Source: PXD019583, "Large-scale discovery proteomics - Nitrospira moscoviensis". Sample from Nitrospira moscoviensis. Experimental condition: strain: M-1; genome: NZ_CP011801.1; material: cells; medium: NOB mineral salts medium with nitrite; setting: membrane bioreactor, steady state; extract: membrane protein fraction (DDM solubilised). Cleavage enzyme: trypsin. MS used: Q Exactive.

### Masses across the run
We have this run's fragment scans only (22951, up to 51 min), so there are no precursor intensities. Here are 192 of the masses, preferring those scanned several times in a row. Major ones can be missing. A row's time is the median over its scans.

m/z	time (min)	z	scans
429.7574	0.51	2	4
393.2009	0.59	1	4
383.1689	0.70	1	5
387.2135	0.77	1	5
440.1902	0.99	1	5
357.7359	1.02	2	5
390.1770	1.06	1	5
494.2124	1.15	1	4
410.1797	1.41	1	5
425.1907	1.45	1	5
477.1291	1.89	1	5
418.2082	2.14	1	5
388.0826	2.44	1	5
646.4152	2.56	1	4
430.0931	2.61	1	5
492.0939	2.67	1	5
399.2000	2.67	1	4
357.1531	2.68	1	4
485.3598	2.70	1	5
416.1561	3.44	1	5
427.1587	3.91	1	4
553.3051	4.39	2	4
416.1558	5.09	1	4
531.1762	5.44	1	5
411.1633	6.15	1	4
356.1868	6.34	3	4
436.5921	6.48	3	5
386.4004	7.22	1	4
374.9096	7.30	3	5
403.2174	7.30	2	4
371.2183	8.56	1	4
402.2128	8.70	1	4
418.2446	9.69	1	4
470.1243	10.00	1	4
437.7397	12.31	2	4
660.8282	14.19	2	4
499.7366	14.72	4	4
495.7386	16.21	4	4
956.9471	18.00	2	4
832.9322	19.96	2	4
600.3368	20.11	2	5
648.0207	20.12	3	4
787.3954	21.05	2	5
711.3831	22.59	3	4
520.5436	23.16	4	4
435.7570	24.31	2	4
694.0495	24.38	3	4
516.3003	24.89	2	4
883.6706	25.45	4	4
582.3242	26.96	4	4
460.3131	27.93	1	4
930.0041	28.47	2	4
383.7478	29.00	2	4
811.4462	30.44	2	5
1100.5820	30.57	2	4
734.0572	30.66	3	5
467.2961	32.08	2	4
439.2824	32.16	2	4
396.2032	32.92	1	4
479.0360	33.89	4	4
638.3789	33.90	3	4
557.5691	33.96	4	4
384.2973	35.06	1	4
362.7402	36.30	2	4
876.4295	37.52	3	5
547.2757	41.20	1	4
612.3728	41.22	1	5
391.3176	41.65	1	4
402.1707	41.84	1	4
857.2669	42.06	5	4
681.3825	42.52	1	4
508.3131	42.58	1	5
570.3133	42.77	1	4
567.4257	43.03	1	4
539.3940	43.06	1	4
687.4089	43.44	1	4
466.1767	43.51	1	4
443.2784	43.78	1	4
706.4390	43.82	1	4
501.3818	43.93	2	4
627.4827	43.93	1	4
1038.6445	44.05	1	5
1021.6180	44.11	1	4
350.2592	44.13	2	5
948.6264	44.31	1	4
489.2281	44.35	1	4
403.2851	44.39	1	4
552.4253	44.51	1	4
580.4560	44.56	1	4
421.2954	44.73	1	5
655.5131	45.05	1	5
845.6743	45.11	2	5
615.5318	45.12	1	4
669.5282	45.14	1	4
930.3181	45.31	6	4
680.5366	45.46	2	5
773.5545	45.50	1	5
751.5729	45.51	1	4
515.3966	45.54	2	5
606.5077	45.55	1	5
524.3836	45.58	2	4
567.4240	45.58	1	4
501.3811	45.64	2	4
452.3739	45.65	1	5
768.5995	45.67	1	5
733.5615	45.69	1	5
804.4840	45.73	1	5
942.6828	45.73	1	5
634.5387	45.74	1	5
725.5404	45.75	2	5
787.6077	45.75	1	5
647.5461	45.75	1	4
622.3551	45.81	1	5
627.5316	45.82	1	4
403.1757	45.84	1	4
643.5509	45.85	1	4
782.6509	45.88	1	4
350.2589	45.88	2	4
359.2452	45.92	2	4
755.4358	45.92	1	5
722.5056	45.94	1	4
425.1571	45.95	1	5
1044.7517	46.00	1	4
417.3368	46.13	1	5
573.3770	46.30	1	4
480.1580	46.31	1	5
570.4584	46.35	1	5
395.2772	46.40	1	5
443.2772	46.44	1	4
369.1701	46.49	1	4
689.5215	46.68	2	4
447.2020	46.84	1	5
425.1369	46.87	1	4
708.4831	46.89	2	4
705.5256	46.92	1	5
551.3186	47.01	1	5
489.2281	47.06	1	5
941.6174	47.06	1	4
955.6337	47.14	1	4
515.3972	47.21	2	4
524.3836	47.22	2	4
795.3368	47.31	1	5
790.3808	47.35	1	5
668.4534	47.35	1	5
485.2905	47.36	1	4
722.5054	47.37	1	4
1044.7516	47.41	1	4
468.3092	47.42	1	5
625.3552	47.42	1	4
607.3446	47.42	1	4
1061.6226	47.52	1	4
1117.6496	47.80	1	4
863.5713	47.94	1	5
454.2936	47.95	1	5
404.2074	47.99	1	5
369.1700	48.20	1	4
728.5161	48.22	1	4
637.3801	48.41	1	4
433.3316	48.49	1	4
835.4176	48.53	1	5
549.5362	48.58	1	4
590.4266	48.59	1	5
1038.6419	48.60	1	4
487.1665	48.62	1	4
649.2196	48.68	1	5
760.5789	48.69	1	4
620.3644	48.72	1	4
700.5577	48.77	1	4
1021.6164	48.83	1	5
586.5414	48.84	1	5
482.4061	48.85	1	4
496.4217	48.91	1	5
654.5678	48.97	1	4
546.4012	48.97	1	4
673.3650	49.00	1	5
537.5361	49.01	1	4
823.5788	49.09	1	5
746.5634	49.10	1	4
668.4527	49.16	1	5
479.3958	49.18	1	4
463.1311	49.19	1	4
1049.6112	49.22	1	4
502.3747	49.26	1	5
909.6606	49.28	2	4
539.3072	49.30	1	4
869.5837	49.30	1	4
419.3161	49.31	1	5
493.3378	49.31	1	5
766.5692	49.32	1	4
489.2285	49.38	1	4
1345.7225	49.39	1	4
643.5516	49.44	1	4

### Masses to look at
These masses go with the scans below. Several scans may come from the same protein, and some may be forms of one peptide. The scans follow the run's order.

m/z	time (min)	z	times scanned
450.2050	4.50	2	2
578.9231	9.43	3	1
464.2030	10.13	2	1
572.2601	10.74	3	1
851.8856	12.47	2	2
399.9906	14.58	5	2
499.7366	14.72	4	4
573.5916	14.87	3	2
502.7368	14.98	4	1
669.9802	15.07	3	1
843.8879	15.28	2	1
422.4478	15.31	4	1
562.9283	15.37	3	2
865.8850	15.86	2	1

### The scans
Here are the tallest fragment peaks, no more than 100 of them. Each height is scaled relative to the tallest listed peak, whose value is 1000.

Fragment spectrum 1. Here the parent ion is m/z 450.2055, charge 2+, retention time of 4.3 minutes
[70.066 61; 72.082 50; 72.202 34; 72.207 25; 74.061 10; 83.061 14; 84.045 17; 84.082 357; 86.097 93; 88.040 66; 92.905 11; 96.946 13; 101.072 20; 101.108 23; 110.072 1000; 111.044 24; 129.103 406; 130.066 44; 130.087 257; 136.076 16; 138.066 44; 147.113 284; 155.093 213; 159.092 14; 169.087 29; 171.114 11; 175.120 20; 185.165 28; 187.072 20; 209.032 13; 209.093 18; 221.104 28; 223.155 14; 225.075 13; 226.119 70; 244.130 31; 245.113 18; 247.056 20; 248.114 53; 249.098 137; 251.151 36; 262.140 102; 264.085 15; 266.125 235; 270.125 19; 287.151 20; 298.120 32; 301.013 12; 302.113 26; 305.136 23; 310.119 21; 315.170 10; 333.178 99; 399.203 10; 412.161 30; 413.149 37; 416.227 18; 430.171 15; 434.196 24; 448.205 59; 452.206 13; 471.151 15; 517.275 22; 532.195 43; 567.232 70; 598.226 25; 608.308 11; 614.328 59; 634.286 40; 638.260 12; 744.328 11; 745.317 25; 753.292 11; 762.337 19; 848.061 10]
Assigned peaks:
m/z 147.113: y1 +K
m/z 262.140: y2 +D
m/z 333.178: y3 +A
m/z 448.205: y4 +D
m/z 634.286: y5 +W
m/z 762.337: y6 +Q
m/z 266.125: b2 +HQ
m/z 452.206: b3 +W
m/z 567.232: b4 +D
m/z 753.292: b6 +AD
m/z 129.103: y1-H2O
m/z 130.087: y1-NH3
m/z 244.130: y2-H2O
m/z 245.113: y2-NH3
m/z 315.170: y3-H2O
m/z 744.328: y6-H2O
m/z 745.317: y6-NH3
m/z 248.114: b2-H2O
m/z 249.098: b2-NH3
m/z 434.196: b3-H2O
m/z 187.072: int. DA
m/z 302.113: int. WD
m/z 430.171: int. QWD
m/z 84.045: imm. Q-NH3
m/z 84.082: imm. K-NH3
m/z 88.040: imm. D
m/z 101.072: imm. Q
m/z 101.108: imm. K
m/z 110.072: imm. H
m/z 159.092: imm. W
Suggested sequence: HQWDADK
Est. probability: 99%
Source protein: Putative Outer membrane protein, OmpA/MotB family (NITMOv2_0198, A0A0K2G6R5)

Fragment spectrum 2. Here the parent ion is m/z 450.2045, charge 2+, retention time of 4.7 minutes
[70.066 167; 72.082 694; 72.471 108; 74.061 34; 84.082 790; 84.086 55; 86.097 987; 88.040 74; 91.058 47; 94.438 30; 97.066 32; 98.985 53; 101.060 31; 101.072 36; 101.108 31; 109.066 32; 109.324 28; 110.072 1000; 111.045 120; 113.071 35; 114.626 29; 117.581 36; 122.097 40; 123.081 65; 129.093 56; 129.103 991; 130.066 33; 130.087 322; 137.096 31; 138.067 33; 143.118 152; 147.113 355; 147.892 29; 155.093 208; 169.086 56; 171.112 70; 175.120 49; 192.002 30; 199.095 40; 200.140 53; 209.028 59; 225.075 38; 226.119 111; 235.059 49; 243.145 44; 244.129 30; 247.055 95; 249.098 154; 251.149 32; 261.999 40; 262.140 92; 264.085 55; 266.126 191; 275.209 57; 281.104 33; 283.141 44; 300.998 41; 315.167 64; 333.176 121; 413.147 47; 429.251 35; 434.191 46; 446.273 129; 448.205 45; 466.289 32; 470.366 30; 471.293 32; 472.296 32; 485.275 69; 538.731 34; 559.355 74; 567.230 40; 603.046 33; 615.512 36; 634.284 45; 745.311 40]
The same precursor as scan 1 and at about the same time. Recurring here: scan 1's b2, b4, y1, y2, y3, y4 and y5.
Assigned peaks:
m/z 147.113: y1 +K
m/z 262.140: y2 +D
m/z 333.176: y3 +A
m/z 448.205: y4 +D
m/z 634.284: y5 +W
m/z 266.126: b2 +HQ
m/z 567.230: b4 +WD
m/z 129.103: y1-H2O
m/z 130.087: y1-NH3
m/z 244.129: y2-H2O
m/z 315.167: y3-H2O
m/z 745.311: y6-NH3
m/z 249.098: b2-NH3
m/z 434.191: b3-H2O
m/z 84.082: imm. K-NH3
m/z 88.040: imm. D
m/z 101.072: imm. Q
m/z 101.108: imm. K
m/z 110.072: imm. H
Suggested sequence: HQWDADK
Est. probability: 99%
Source protein: Putative Outer membrane protein, OmpA/MotB family (NITMOv2_0198, A0A0K2G6R5)

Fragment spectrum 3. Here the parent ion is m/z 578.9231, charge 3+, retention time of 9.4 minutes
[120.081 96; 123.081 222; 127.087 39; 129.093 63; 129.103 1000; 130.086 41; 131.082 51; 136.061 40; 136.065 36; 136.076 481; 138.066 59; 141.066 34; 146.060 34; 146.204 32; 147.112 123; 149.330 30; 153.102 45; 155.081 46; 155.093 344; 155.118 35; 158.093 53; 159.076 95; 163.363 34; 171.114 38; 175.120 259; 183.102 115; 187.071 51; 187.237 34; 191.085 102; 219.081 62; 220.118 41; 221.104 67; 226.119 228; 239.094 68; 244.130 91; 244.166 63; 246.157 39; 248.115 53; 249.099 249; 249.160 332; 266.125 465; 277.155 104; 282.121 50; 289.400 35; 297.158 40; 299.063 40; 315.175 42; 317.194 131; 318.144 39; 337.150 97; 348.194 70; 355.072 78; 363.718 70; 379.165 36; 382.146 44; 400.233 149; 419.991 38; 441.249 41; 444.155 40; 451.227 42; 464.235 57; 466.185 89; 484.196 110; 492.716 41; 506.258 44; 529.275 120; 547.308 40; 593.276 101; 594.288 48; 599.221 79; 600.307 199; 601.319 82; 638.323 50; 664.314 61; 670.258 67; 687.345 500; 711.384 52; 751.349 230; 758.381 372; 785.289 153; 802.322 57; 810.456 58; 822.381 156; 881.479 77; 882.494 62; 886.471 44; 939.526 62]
Assigned peaks:
m/z 175.120: y1 +R
m/z 246.157: y2 +A
m/z 317.194: y3 +A
m/z 464.235: y4 +M(+15.99)
m/z 593.276: y5 +E
m/z 664.314: y6 +A
m/z 751.349: y7 +S
m/z 822.381: y8 +A
m/z 266.125: b2 +HQ
m/z 484.196: b3 +W(+31.99)
m/z 599.221: b4 +D
m/z 670.258: b5 +A
m/z 785.289: b6 +D
m/z 492.716: b8 2+ +KA
m/z 158.093: y1-NH3
m/z 400.233: y4-CH4SO
m/z 529.275: y5-CH4SO
m/z 687.345: y7-CH4SO
m/z 758.381: y8-CH4SO
m/z 248.115: b2-H2O
m/z 249.099: b2-NH3
m/z 466.185: b3-H2O
Suggested sequence: HQW(+31.99)DADKASAEM(+15.99)AAR
Est. probability: 90%
Source protein: Putative Outer membrane protein, OmpA/MotB family (NITMOv2_0198, A0A0K2G6R5)

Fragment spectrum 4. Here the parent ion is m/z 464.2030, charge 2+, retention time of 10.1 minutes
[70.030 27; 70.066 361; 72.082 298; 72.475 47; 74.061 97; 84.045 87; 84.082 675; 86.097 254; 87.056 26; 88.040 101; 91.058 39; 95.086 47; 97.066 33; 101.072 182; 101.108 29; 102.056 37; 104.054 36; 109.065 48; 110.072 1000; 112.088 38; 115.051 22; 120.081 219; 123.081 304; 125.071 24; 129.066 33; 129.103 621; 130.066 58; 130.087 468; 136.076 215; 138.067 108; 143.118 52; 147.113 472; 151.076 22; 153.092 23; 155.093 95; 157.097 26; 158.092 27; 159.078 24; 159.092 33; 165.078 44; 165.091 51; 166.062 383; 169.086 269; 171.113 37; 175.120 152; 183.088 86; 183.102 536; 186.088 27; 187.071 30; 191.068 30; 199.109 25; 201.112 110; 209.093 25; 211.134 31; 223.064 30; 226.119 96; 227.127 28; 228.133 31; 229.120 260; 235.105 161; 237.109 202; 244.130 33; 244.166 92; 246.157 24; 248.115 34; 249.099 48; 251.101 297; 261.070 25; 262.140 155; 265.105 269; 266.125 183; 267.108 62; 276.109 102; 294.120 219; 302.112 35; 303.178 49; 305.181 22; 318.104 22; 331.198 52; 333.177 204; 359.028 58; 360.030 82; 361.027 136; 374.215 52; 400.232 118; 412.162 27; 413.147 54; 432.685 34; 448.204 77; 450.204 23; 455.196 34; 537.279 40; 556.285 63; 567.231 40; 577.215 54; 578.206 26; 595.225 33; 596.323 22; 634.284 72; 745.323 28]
Against scan 1, this peptide measures about 28.00 Da heavier. Shared peaks include that scan's y1, y2, y3, y4 and y5. Moved by the same mass: scan 1's b2 to 294.120, b4 to 595.225.
Assigned peaks:
m/z 147.113: y1 +K
m/z 262.140: y2 +D
m/z 333.177: y3 +A
m/z 448.204: y4 +D
m/z 634.284: y5 +W
m/z 166.062: b1 +(+27.99)-H
m/z 294.120: b2 +Q
m/z 595.225: b4 +WD
m/z 129.103: y1-H2O
m/z 130.087: y1-NH3
m/z 244.130: y2-H2O
m/z 745.323: y6-NH3
m/z 276.109: b2-H2O
m/z 577.215: b4-H2O
m/z 138.067: a1
m/z 266.125: a2
m/z 567.231: a4
m/z 455.196: precursor-H2O 2+
m/z 84.045: imm. Q-NH3
m/z 84.082: imm. K-NH3
m/z 88.040: imm. D
m/z 101.072: imm. Q
m/z 101.108: imm. K
m/z 110.072: imm. H
m/z 159.092: imm. W
Suggested sequence: (+27.99)-HQWDADK
Est. probability: 90%
Source protein: Putative Outer membrane protein, OmpA/MotB family (NITMOv2_0198, A0A0K2G6R5)

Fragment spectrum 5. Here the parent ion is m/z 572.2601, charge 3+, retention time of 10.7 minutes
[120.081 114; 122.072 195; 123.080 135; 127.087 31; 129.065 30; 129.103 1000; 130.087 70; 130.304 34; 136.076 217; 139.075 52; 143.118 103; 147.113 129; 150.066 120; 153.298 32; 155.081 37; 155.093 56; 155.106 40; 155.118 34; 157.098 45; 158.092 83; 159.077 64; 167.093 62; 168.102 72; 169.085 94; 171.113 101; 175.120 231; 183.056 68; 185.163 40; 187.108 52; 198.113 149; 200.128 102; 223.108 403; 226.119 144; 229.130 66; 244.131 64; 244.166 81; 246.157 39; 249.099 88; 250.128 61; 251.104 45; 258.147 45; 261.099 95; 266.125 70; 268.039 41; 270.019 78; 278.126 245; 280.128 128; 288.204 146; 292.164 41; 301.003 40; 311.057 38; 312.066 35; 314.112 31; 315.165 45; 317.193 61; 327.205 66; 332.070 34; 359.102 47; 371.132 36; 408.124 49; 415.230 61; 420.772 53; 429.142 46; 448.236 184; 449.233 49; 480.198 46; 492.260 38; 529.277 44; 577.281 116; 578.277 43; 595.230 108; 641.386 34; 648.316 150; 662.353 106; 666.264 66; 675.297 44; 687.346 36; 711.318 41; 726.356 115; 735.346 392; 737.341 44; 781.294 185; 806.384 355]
Assigned peaks:
m/z 175.120: y1 +R
m/z 246.157: y2 +A
m/z 317.193: y3 +A
m/z 448.236: y4 +M
m/z 577.281: y5 +E
m/z 648.316: y6 +A
m/z 735.346: y7 +S
m/z 806.384: y8 +A
m/z 480.198: b3 +(+27.99)-HQW
m/z 595.230: b4 +D
m/z 666.264: b5 +A
m/z 781.294: b6 +D
m/z 158.092: y1-NH3
m/z 229.130: y2-NH3
m/z 266.125: a2
m/z 315.165: int. ADK
Suggested sequence: (+27.99)-HQWDADKASAEMAAR
Est. probability: 45%
Source protein: Putative Outer membrane protein, OmpA/MotB family (NITMOv2_0198, A0A0K2G6R5), if the peptide is right

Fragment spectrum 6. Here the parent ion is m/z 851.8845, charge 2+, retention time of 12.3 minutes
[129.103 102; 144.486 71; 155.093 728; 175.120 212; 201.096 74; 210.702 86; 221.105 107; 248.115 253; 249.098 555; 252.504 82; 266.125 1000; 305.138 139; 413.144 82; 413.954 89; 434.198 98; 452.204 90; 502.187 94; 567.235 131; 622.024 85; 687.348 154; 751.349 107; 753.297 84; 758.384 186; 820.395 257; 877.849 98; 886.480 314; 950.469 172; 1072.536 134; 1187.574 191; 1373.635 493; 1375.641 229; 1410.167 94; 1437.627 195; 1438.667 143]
Compared with scan 3, the neutral mass is about 31.99 Da lighter. Recurring here: that scan's b2, y1 and y7. Moved by the same mass: that scan's b3 to 452.204, b4 to 567.235, b6 to 753.297.
Assigned peaks:
m/z 175.120: y1 +R
m/z 751.349: y7
m/z 950.469: y9 +KA
m/z 1437.627: y13
m/z 266.125: b2 +HQ
m/z 452.204: b3 +W
m/z 567.235: b4 +D
m/z 753.297: b6 +AD
m/z 758.384: y8-CH4SO
m/z 886.480: y9-CH4SO
m/z 1072.536: y11-CH4SO
m/z 1187.574: y12-CH4SO
m/z 248.115: b2-H2O
m/z 249.098: b2-NH3
m/z 434.198: b3-H2O
Suggested sequence: HQWDADKASAEM(+15.99)AAR
Est. probability: 90%
Source protein: Putative Outer membrane protein, OmpA/MotB family (NITMOv2_0198, A0A0K2G6R5)

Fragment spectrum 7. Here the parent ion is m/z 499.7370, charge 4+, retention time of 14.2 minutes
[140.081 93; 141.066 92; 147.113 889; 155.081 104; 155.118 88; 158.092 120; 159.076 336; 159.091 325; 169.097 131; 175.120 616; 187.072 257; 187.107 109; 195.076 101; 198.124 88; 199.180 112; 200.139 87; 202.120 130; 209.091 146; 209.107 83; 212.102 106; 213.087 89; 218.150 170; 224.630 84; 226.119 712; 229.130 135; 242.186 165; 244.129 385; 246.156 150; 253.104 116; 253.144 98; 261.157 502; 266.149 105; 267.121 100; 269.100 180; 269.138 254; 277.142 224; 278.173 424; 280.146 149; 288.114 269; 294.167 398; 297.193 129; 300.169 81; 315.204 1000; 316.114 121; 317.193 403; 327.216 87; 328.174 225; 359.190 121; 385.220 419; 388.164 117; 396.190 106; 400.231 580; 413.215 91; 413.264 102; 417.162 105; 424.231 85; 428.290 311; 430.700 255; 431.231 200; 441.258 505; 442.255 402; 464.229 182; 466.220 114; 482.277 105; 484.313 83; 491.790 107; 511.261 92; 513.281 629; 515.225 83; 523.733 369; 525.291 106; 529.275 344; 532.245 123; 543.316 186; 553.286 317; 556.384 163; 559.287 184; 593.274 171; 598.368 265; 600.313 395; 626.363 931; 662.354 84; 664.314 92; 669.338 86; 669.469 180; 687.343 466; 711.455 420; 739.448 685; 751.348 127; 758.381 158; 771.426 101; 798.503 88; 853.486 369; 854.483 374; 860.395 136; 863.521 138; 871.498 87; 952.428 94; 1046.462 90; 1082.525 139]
Relative to scan 6, this peptide measures about 293.16 Da heavier. Recurring here: scan 6's y1 and y7. Moved by the same mass: scan 6's b2 to 559.287 (b4 here), b4 to 860.395 (b6 here), b6 to 1046.462 (b8 here).
Assigned peaks:
m/z 175.120: y1 +R
m/z 246.156: y2 +A
m/z 317.193: y3 +A
m/z 464.229: y4 +M(+15.99)
m/z 593.274: y5 +E
m/z 664.314: y6 +A
m/z 751.348: y7 +S
m/z 294.167: b2 +HR
m/z 431.231: b3 +H
m/z 559.287: b4 +Q
m/z 280.146: b4 2+
m/z 860.395: b6 +WD
m/z 430.700: b6 2+
m/z 466.220: b7 2+ +A
m/z 1046.462: b8 +D
m/z 523.733: b8 2+
m/z 158.092: y1-NH3
m/z 229.130: y2-NH3
m/z 300.169: y3-NH3
m/z 400.231: y4-CH4SO
m/z 529.275: y5-CH4SO
m/z 600.313: y6-CH4SO
m/z 687.343: y7-CH4SO
m/z 758.381: y8-CH4SO
m/z 277.142: b2-NH3
m/z 413.215: b3-H2O
m/z 515.225: b8-NH3 2+
m/z 159.091: imm. W
Suggested sequence: HRHQWDADKASAEM(+15.99)AAR
Est. probability: 99%
Source protein: Putative Outer membrane protein, OmpA/MotB family (NITMOv2_0198, A0A0K2G6R5)
Looks chimeric with: RLDQLLNK/2 at m/z 500.30, with y1 147.113, y2 261.157, b3 385.220, b4 513.281, b5 626.363, b6 739.448, b7 853.486

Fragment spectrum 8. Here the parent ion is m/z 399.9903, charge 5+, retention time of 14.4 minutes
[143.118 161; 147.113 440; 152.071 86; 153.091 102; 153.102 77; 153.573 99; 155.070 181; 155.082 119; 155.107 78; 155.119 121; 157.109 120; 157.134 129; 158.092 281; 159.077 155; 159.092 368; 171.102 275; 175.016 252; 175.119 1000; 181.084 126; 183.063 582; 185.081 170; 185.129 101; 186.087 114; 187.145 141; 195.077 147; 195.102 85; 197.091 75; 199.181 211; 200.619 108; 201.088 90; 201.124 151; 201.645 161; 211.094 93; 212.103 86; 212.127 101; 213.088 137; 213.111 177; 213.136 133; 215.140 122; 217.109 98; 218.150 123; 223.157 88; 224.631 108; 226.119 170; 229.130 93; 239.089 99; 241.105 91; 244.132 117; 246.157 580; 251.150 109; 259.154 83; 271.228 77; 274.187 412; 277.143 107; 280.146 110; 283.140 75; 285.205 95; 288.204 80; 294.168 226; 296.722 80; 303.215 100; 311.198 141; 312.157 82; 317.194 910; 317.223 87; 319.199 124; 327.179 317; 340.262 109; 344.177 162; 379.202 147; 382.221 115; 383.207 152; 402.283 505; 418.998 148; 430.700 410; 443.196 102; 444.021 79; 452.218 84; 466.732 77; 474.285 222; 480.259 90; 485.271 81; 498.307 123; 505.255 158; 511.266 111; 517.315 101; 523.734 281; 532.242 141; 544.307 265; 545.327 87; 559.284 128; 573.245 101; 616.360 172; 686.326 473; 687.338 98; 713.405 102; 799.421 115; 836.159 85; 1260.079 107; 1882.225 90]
The same neutral mass as scan 7, at another charge and at about the same time. The peaks in common include scan 7's b2, b4, b4 2+, b6 2+, b8 2+, y1, y2 and y3.
Assigned peaks:
m/z 175.119: y1 +R
m/z 246.157: y2 +A
m/z 317.194: y3 +A
m/z 294.168: b2 +HR
m/z 559.284: b4 +HQ
m/z 280.146: b4 2+
m/z 430.700: b6 2+ +WD
m/z 523.734: b8 2+ +AD
m/z 157.109: y1-H2O
m/z 158.092: y1-NH3
m/z 229.130: y2-NH3
m/z 466.732: y9-H2O 2+
m/z 277.143: b2-NH3
m/z 159.092: imm. W
Suggested sequence: HRHQWDADKASAEM(+15.99)AAR
Est. probability: 90%
Source protein: Putative Outer membrane protein, OmpA/MotB family (NITMOv2_0198, A0A0K2G6R5)

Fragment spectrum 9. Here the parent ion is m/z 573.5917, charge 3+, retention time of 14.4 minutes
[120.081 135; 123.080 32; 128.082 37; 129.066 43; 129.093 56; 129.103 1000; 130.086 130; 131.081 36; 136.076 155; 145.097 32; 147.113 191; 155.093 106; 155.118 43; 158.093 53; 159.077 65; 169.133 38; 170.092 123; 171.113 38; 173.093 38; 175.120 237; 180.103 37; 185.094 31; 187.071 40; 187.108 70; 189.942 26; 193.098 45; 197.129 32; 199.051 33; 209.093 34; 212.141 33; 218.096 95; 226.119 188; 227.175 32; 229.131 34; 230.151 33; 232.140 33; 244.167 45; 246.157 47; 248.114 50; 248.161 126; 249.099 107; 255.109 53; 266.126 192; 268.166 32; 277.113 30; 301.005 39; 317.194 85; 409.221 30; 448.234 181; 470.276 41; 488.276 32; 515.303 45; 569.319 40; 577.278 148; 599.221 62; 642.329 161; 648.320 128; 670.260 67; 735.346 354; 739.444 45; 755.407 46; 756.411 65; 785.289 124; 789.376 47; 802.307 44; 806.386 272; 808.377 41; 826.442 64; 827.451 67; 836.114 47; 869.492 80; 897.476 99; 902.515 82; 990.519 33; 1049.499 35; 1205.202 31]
Compared with scan 3, the neutral mass is about 15.99 Da lighter. Recurring here: that scan's b2, b4, b5, b6, y1, y2 and y3. Moved by the same mass: scan 3's y4 to 448.234, y5 to 577.278, y6 to 648.320, y7 to 735.346, y8 to 806.386.
Assigned peaks:
m/z 175.120: y1 +R
m/z 246.157: y2 +A
m/z 317.194: y3 +A
m/z 448.234: y4 +M
m/z 577.278: y5 +E
m/z 648.320: y6 +A
m/z 735.346: y7 +S
m/z 806.386: y8 +A
m/z 1049.499: y10 +DK
m/z 266.126: b2 +HQ
m/z 599.221: b4 +W(+31.99)D
m/z 670.260: b5 +A
m/z 785.289: b6 +D
m/z 158.093: y1-NH3
m/z 229.131: y2-NH3
m/z 248.114: b2-H2O
m/z 249.099: b2-NH3
Suggested sequence: HQW(+31.99)DADKASAEMAAR
Est. probability: 90%
Source protein: Putative Outer membrane protein, OmpA/MotB family (NITMOv2_0198, A0A0K2G6R5)

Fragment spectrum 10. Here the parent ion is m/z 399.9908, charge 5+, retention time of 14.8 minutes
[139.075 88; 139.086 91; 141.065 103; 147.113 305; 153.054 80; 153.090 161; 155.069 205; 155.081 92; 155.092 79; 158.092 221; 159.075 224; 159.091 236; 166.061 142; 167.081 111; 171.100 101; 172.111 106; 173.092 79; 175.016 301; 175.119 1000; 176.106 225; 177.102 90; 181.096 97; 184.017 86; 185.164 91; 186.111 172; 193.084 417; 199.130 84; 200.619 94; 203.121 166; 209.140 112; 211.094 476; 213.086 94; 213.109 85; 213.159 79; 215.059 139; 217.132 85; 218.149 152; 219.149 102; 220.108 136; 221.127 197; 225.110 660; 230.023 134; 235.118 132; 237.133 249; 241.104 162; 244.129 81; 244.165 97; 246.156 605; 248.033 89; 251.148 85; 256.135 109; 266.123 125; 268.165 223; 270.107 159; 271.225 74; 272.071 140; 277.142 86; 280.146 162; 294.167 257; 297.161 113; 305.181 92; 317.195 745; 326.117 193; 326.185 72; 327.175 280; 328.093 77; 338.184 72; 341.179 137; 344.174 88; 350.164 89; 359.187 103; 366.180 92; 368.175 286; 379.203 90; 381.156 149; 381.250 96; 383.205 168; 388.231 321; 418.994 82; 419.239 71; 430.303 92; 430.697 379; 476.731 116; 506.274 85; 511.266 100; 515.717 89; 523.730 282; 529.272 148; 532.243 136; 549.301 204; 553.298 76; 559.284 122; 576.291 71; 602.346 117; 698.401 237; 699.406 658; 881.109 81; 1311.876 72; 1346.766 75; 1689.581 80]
The same neutral mass as scan 7, at another charge. Recurring here: that scan's b2, b4, b4 2+, b6 2+, b8 2+, y1, y2 and y3.
Assigned peaks:
m/z 175.119: y1 +R
m/z 246.156: y2 +A
m/z 317.195: y3 +A
m/z 294.167: b2 +HR
m/z 559.284: b4 +HQ
m/z 280.146: b4 2+
m/z 430.697: b6 2+ +WD
m/z 523.730: b8 2+ +AD
m/z 158.092: y1-NH3
m/z 529.272: y5-CH4SO
m/z 277.142: b2-NH3
m/z 139.075: b2-NH3 2+
m/z 159.091: imm. W
Suggested sequence: HRHQWDADKASAEM(+15.99)AAR
Est. probability: 90%
Source protein: Putative Outer membrane protein, OmpA/MotB family (NITMOv2_0198, A0A0K2G6R5)

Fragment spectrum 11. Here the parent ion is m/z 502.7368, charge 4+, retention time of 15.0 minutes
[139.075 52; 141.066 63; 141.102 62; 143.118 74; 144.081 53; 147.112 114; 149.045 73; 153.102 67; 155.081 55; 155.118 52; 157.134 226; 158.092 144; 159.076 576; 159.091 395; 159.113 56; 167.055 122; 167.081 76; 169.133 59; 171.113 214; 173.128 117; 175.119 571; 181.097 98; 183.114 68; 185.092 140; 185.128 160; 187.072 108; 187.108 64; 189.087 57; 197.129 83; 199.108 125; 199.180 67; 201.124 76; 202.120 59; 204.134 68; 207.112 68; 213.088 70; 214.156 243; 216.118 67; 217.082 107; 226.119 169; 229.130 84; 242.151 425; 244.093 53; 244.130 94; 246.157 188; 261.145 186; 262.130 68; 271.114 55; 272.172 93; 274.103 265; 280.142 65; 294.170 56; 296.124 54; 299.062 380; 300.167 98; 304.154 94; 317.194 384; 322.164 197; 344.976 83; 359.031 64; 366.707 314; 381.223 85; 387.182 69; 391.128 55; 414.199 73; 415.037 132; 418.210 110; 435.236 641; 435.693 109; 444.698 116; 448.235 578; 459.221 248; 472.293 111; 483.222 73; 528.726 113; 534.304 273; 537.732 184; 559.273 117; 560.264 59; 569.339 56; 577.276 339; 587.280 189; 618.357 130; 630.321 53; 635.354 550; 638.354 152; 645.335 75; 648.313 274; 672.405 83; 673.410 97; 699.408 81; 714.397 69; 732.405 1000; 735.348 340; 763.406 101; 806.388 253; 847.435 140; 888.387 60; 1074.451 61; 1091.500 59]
Compared with scan 7, this peptide measures about 12.00 Da heavier. The peaks in common include scan 7's y1, y2 and y3.
Assigned peaks:
m/z 175.119: y1 +R
m/z 246.157: y2 +A
m/z 317.194: y3 +A
m/z 448.235: y4 +M
m/z 577.276: y5 +E
m/z 648.313: y6 +A
m/z 735.348: y7 +S
m/z 806.388: y8 +A
m/z 322.164: b2 +(+27.99)-HR
m/z 459.221: b3 +H
m/z 587.280: b4 +Q
m/z 387.182: b5 2+ +W
m/z 888.387: b6 +D
m/z 444.698: b6 2+
m/z 1074.451: b8 +AD
m/z 537.732: b8 2+
m/z 158.092: y1-NH3
m/z 229.130: y2-NH3
m/z 300.167: y3-NH3
m/z 559.273: y5-H2O
m/z 304.154: b2-H2O
m/z 435.693: b6-H2O 2+
m/z 528.726: b8-H2O 2+
m/z 294.170: a2
m/z 159.091: imm. W
Suggested sequence: (+27.99)-HRHQWDADKASAEMAAR
Est. probability: 85%
Source protein: Putative Outer membrane protein, OmpA/MotB family (NITMOv2_0198, A0A0K2G6R5)

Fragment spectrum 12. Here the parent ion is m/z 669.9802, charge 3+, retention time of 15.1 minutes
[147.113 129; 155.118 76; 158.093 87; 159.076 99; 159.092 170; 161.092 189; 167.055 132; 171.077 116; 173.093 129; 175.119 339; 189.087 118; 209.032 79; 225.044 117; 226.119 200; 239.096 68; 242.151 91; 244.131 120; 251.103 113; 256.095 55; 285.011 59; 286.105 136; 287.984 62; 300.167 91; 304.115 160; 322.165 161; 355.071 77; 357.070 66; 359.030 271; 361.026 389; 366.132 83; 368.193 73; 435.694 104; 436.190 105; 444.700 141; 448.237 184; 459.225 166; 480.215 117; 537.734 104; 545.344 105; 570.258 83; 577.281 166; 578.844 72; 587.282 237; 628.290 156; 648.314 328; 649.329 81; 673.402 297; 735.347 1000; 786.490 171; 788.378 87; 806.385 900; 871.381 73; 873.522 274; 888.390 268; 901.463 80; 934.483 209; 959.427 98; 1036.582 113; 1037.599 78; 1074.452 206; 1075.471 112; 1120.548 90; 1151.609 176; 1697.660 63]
Same neutral mass as scan 11, at another charge and at about the same time. The peaks in common include scan 11's b8, b8 2+, y1, y4, y5, y6, y7 and y8.
Assigned peaks:
m/z 175.119: y1 +R
m/z 448.237: y4 +MAA
m/z 577.281: y5 +E
m/z 648.314: y6 +A
m/z 735.347: y7 +S
m/z 806.385: y8 +A
m/z 934.483: y9 +K
m/z 1120.548: y11 +AD
m/z 322.165: b2 +(+27.99)-HR
m/z 459.225: b3 +H
m/z 587.282: b4 +Q
m/z 888.390: b6 +WD
m/z 444.700: b6 2+
m/z 959.427: b7 +A
m/z 480.215: b7 2+
m/z 1074.452: b8 +D
m/z 537.734: b8 2+
m/z 158.093: y1-NH3
m/z 300.167: y3-NH3
m/z 788.378: y8-H2O
m/z 570.258: b4-NH3
m/z 435.694: b6-H2O 2+
m/z 436.190: b6-NH3 2+
m/z 628.290: b10-H2O 2+
m/z 159.076: int. AS
m/z 244.131: int. DK
m/z 159.092: imm. W
Suggested sequence: (+27.99)-HRHQWDADKASAEMAAR
Est. probability: 85%
Source protein: Putative Outer membrane protein, OmpA/MotB family (NITMOv2_0198, A0A0K2G6R5)

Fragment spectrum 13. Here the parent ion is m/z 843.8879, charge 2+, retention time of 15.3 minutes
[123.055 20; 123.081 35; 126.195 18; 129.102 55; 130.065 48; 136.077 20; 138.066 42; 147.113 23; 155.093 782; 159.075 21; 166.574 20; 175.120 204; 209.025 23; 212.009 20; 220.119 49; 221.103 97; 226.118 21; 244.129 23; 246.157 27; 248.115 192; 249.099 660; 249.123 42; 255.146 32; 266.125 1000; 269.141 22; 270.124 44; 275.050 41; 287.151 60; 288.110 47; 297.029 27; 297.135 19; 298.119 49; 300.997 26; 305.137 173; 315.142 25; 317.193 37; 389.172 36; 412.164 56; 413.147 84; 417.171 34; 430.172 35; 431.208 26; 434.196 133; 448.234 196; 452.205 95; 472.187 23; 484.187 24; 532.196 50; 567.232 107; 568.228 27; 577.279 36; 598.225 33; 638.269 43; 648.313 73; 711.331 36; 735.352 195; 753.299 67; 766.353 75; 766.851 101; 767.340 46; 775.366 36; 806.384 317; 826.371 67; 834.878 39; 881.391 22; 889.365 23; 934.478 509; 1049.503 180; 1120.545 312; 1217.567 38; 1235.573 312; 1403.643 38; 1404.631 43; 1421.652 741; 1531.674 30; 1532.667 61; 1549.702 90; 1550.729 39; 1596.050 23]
Relative to scan 6, this peptide measures about 15.99 Da lighter. Shared peaks include scan 6's b2, b3, b4, b6 and y1. Shifted by that mass: scan 6's y7 to 735.352, y9 to 934.478, y13 to 1421.652.
Assigned peaks:
m/z 175.120: y1 +R
m/z 246.157: y2 +A
m/z 317.193: y3 +A
m/z 448.234: y4 +M
m/z 577.279: y5 +E
m/z 648.313: y6 +A
m/z 735.352: y7 +S
m/z 806.384: y8 +A
m/z 934.478: y9 +K
m/z 1049.503: y10 +D
m/z 1120.545: y11 +A
m/z 1235.573: y12 +D
m/z 1421.652: y13 +W
m/z 711.331: y13 2+
m/z 1549.702: y14 +Q
m/z 775.366: y14 2+
m/z 266.125: b2 +HQ
m/z 452.205: b3 +W
m/z 567.232: b4 +D
m/z 638.269: b5 +A
m/z 753.299: b6 +D
m/z 881.391: b7 +K
m/z 431.208: y4-NH3
m/z 1217.567: y12-H2O
m/z 1403.643: y13-H2O
m/z 1404.631: y13-NH3
m/z 1532.667: y14-NH3
m/z 766.353: y14-H2O 2+
m/z 766.851: y14-NH3 2+
m/z 248.115: b2-H2O
m/z 249.099: b2-NH3
m/z 434.196: b3-H2O
m/z 834.878: precursor-H2O 2+
m/z 159.075: int. AS
m/z 244.129: int. DK
m/z 430.172: int. QWD
Suggested sequence: HQWDADKASAEMAAR
Est. probability: 99%
Source protein: Putative Outer membrane protein, OmpA/MotB family (NITMOv2_0198, A0A0K2G6R5)

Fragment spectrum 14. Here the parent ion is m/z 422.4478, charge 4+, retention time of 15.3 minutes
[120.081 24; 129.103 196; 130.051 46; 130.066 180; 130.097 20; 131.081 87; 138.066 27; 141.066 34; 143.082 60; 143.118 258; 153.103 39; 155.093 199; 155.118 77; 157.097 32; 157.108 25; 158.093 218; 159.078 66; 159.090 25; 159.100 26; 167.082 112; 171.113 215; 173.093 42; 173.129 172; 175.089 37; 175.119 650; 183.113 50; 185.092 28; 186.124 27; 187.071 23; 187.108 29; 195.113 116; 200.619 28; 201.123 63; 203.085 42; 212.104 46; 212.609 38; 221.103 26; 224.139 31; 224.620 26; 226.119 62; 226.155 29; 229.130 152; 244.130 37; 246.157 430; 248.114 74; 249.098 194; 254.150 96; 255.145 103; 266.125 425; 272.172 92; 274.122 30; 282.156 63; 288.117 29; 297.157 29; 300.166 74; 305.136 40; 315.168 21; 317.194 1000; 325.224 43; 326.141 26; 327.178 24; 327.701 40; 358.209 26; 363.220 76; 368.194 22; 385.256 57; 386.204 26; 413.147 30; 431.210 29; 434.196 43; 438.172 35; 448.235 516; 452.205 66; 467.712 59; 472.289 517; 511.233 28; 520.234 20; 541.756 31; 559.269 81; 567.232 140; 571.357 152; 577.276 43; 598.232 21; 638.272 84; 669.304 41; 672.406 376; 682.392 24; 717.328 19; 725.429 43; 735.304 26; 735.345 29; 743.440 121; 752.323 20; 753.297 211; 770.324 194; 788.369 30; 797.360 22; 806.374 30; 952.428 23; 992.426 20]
The same neutral mass as scan 13, at another charge and at about the same time. Recurring here: scan 13's b5, b6, y1, y2, y3, y4, y5 and y7.
Assigned peaks:
m/z 175.119: y1 +R
m/z 246.157: y2 +A
m/z 317.194: y3 +A
m/z 159.100: y3 2+
m/z 448.235: y4 +M
m/z 224.620: y4 2+
m/z 577.276: y5 +E
m/z 735.345: y7 +SA
m/z 266.125: b2 +HQ
m/z 452.205: b3 +W
m/z 567.232: b4 +D
m/z 638.272: b5 +A
m/z 753.297: b6 +D
m/z 952.428: b8 +KA
m/z 520.234: b9 2+ +S
m/z 157.108: y1-H2O
m/z 158.093: y1-NH3
m/z 229.130: y2-NH3
m/z 300.166: y3-NH3
m/z 431.210: y4-NH3
m/z 559.269: y5-H2O
m/z 788.369: y8-H2O
m/z 248.114: b2-H2O
m/z 249.098: b2-NH3
m/z 434.196: b3-H2O
m/z 467.712: b8-H2O 2+
m/z 511.233: b9-H2O 2+
m/z 131.081: int. AS-CO
m/z 141.066: int. AS-H2O
m/z 143.082: int. AA
m/z 159.078: int. AS
m/z 175.089: int. MA-CO
m/z 187.071: int. DA
m/z 203.085: int. MA
m/z 244.130: int. DK
m/z 274.122: int. MAA
m/z 315.168: int. ADK
m/z 358.209: int. KASA
m/z 386.204: int. ADKA
m/z 159.090: imm. W
Suggested sequence: HQWDADKASAEMAAR
Est. probability: 99%
Source protein: Putative Outer membrane protein, OmpA/MotB family (NITMOv2_0198, A0A0K2G6R5)

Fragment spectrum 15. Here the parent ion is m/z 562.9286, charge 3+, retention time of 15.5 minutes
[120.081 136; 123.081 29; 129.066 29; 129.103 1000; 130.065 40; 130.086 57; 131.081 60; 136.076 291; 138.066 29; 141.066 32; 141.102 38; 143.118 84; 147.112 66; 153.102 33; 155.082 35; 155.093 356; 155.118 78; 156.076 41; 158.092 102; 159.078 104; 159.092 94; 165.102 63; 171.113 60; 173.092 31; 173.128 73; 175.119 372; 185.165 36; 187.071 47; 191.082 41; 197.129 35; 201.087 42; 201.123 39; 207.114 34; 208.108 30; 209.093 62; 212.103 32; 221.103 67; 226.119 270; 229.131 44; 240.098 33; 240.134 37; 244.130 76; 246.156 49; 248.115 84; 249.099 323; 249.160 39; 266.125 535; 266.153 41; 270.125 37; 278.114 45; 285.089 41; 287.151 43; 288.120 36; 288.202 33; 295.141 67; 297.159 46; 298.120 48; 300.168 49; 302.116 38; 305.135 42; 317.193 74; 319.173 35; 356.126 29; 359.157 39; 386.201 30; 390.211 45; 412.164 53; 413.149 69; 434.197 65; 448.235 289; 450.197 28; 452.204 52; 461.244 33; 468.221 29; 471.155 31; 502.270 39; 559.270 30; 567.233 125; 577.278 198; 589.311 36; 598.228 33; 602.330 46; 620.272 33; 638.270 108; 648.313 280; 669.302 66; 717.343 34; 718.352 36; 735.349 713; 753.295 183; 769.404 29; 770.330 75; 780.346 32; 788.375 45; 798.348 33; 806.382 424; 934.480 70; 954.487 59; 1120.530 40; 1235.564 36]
The same neutral mass as scan 14, at another charge and at about the same time. The peaks in common include scan 14's b5, b6, y1, y2, y3, y4, y5 and y7.
Assigned peaks:
m/z 175.119: y1 +R
m/z 246.156: y2 +A
m/z 317.193: y3 +A
m/z 448.235: y4 +M
m/z 577.278: y5 +E
m/z 648.313: y6 +A
m/z 735.349: y7 +S
m/z 806.382: y8 +A
m/z 934.480: y9 +K
m/z 1120.530: y11 +AD
m/z 1235.564: y12 +D
m/z 266.125: b2 +HQ
m/z 452.204: b3 +W
m/z 567.233: b4 +D
m/z 638.270: b5 +A
m/z 753.295: b6 +D
m/z 620.272: b11 2+
m/z 158.092: y1-NH3
m/z 229.131: y2-NH3
m/z 300.168: y3-NH3
m/z 559.270: y5-H2O
m/z 717.343: y7-H2O
m/z 788.375: y8-H2O
m/z 248.115: b2-H2O
m/z 249.099: b2-NH3
m/z 434.197: b3-H2O
m/z 131.081: int. AS-CO
m/z 141.066: int. AS-H2O
m/z 159.078: int. AS
m/z 173.092: int. AE-CO
m/z 187.071: int. DA
m/z 201.087: int. AE
m/z 244.130: int. DK
m/z 288.120: int. SAE
m/z 302.116: int. WD
m/z 359.157: int. ASAE
m/z 386.201: int. ADKA
m/z 159.092: imm. W
Suggested sequence: HQWDADKASAEMAAR
Est. probability: 99%
Source protein: Putative Outer membrane protein, OmpA/MotB family (NITMOv2_0198, A0A0K2G6R5)

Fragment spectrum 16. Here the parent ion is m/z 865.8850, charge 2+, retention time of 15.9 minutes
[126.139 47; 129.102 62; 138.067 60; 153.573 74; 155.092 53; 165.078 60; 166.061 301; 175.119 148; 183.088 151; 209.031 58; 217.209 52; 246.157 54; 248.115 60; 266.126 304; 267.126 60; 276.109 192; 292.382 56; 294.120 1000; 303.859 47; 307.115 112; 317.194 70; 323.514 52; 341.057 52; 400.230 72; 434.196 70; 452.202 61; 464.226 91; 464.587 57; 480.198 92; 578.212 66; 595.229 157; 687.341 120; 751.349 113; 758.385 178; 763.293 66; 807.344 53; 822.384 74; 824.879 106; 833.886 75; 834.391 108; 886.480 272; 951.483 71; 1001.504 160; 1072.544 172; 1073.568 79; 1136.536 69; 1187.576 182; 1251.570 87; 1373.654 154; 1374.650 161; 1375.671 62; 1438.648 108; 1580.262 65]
Against scan 6, this peptide measures about 28.00 Da heavier. Shared peaks include scan 6's y1 and y7. Moved by the same mass: scan 6's b2 to 294.120, b3 to 480.198, b4 to 595.229.
Assigned peaks:
m/z 175.119: y1 +R
m/z 246.157: y2 +A
m/z 317.194: y3 +A
m/z 464.226: y4 +M(+15.99)
m/z 751.349: y7 +SAE
m/z 822.384: y8 +A
m/z 1136.536: y11 +ADK
m/z 1251.570: y12 +D
m/z 166.061: b1 +(+27.99)-H
m/z 294.120: b2 +Q
m/z 480.198: b3 +W
m/z 595.229: b4 +D
m/z 400.230: y4-CH4SO
m/z 687.341: y7-CH4SO
m/z 758.385: y8-CH4SO
m/z 886.480: y9-CH4SO
m/z 1001.504: y10-CH4SO
m/z 1072.544: y11-CH4SO
m/z 1373.654: y13-CH4SO
m/z 276.109: b2-H2O
m/z 763.293: b6-H2O
m/z 138.067: a1
m/z 266.126: a2
m/z 452.202: a3
m/z 833.886: precursor-CH4SO 2+
m/z 834.391: precursor-CH4SO 2+ isotope
m/z 1374.650: y13-CH4SO isotope
Suggested sequence: (+27.99)-HQWDADKASAEM(+15.99)AAR
Est. probability: 90%
Source protein: Putative Outer membrane protein, OmpA/MotB family (NITMOv2_0198, A0A0K2G6R5)

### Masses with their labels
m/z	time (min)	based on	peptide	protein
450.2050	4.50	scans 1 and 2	HQWDADK	Putative Outer membrane protein, OmpA/MotB family (A0A0K2G6R5)
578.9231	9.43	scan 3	HQW(+31.99)DADKASAEM(+15.99)AAR	Putative Outer membrane protein, OmpA/MotB family (A0A0K2G6R5)
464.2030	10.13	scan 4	(+27.99)-HQWDADK	Putative Outer membrane protein, OmpA/MotB family (A0A0K2G6R5)
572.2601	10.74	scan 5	(+27.99)-HQWDADKASAEMAAR (only a guess)	Putative Outer membrane protein, OmpA/MotB family (A0A0K2G6R5), if the peptide is right
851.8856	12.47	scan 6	HQWDADKASAEM(+15.99)AAR	Putative Outer membrane protein, OmpA/MotB family (A0A0K2G6R5)
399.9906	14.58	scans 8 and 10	HRHQWDADKASAEM(+15.99)AAR	Putative Outer membrane protein, OmpA/MotB family (A0A0K2G6R5)
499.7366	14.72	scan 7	HRHQWDADKASAEM(+15.99)AAR	Putative Outer membrane protein, OmpA/MotB family (A0A0K2G6R5)
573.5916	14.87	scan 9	HQW(+31.99)DADKASAEMAAR	Putative Outer membrane protein, OmpA/MotB family (A0A0K2G6R5)
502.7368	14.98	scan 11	(+27.99)-HRHQWDADKASAEMAAR	Putative Outer membrane protein, OmpA/MotB family (A0A0K2G6R5)
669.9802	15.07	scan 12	(+27.99)-HRHQWDADKASAEMAAR	Putative Outer membrane protein, OmpA/MotB family (A0A0K2G6R5)
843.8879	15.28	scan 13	HQWDADKASAEMAAR	Putative Outer membrane protein, OmpA/MotB family (A0A0K2G6R5)
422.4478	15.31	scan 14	HQWDADKASAEMAAR	Putative Outer membrane protein, OmpA/MotB family (A0A0K2G6R5)
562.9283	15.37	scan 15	HQWDADKASAEMAAR	Putative Outer membrane protein, OmpA/MotB family (A0A0K2G6R5)
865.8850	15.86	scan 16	(+27.99)-HQWDADKASAEM(+15.99)AAR	Putative Outer membrane protein, OmpA/MotB family (A0A0K2G6R5)

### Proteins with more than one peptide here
- Scans 1, 2, 3, 4, 6, 7, 8, 9, 10, 11, 12, 13, 14, 15 and 16: 3 peptides of Putative Outer membrane protein, OmpA/MotB family (NITMOv2_0198, A0A0K2G6R5). These scans cover residues 37-53 of its 415 residues. Scan 5 may belong here too.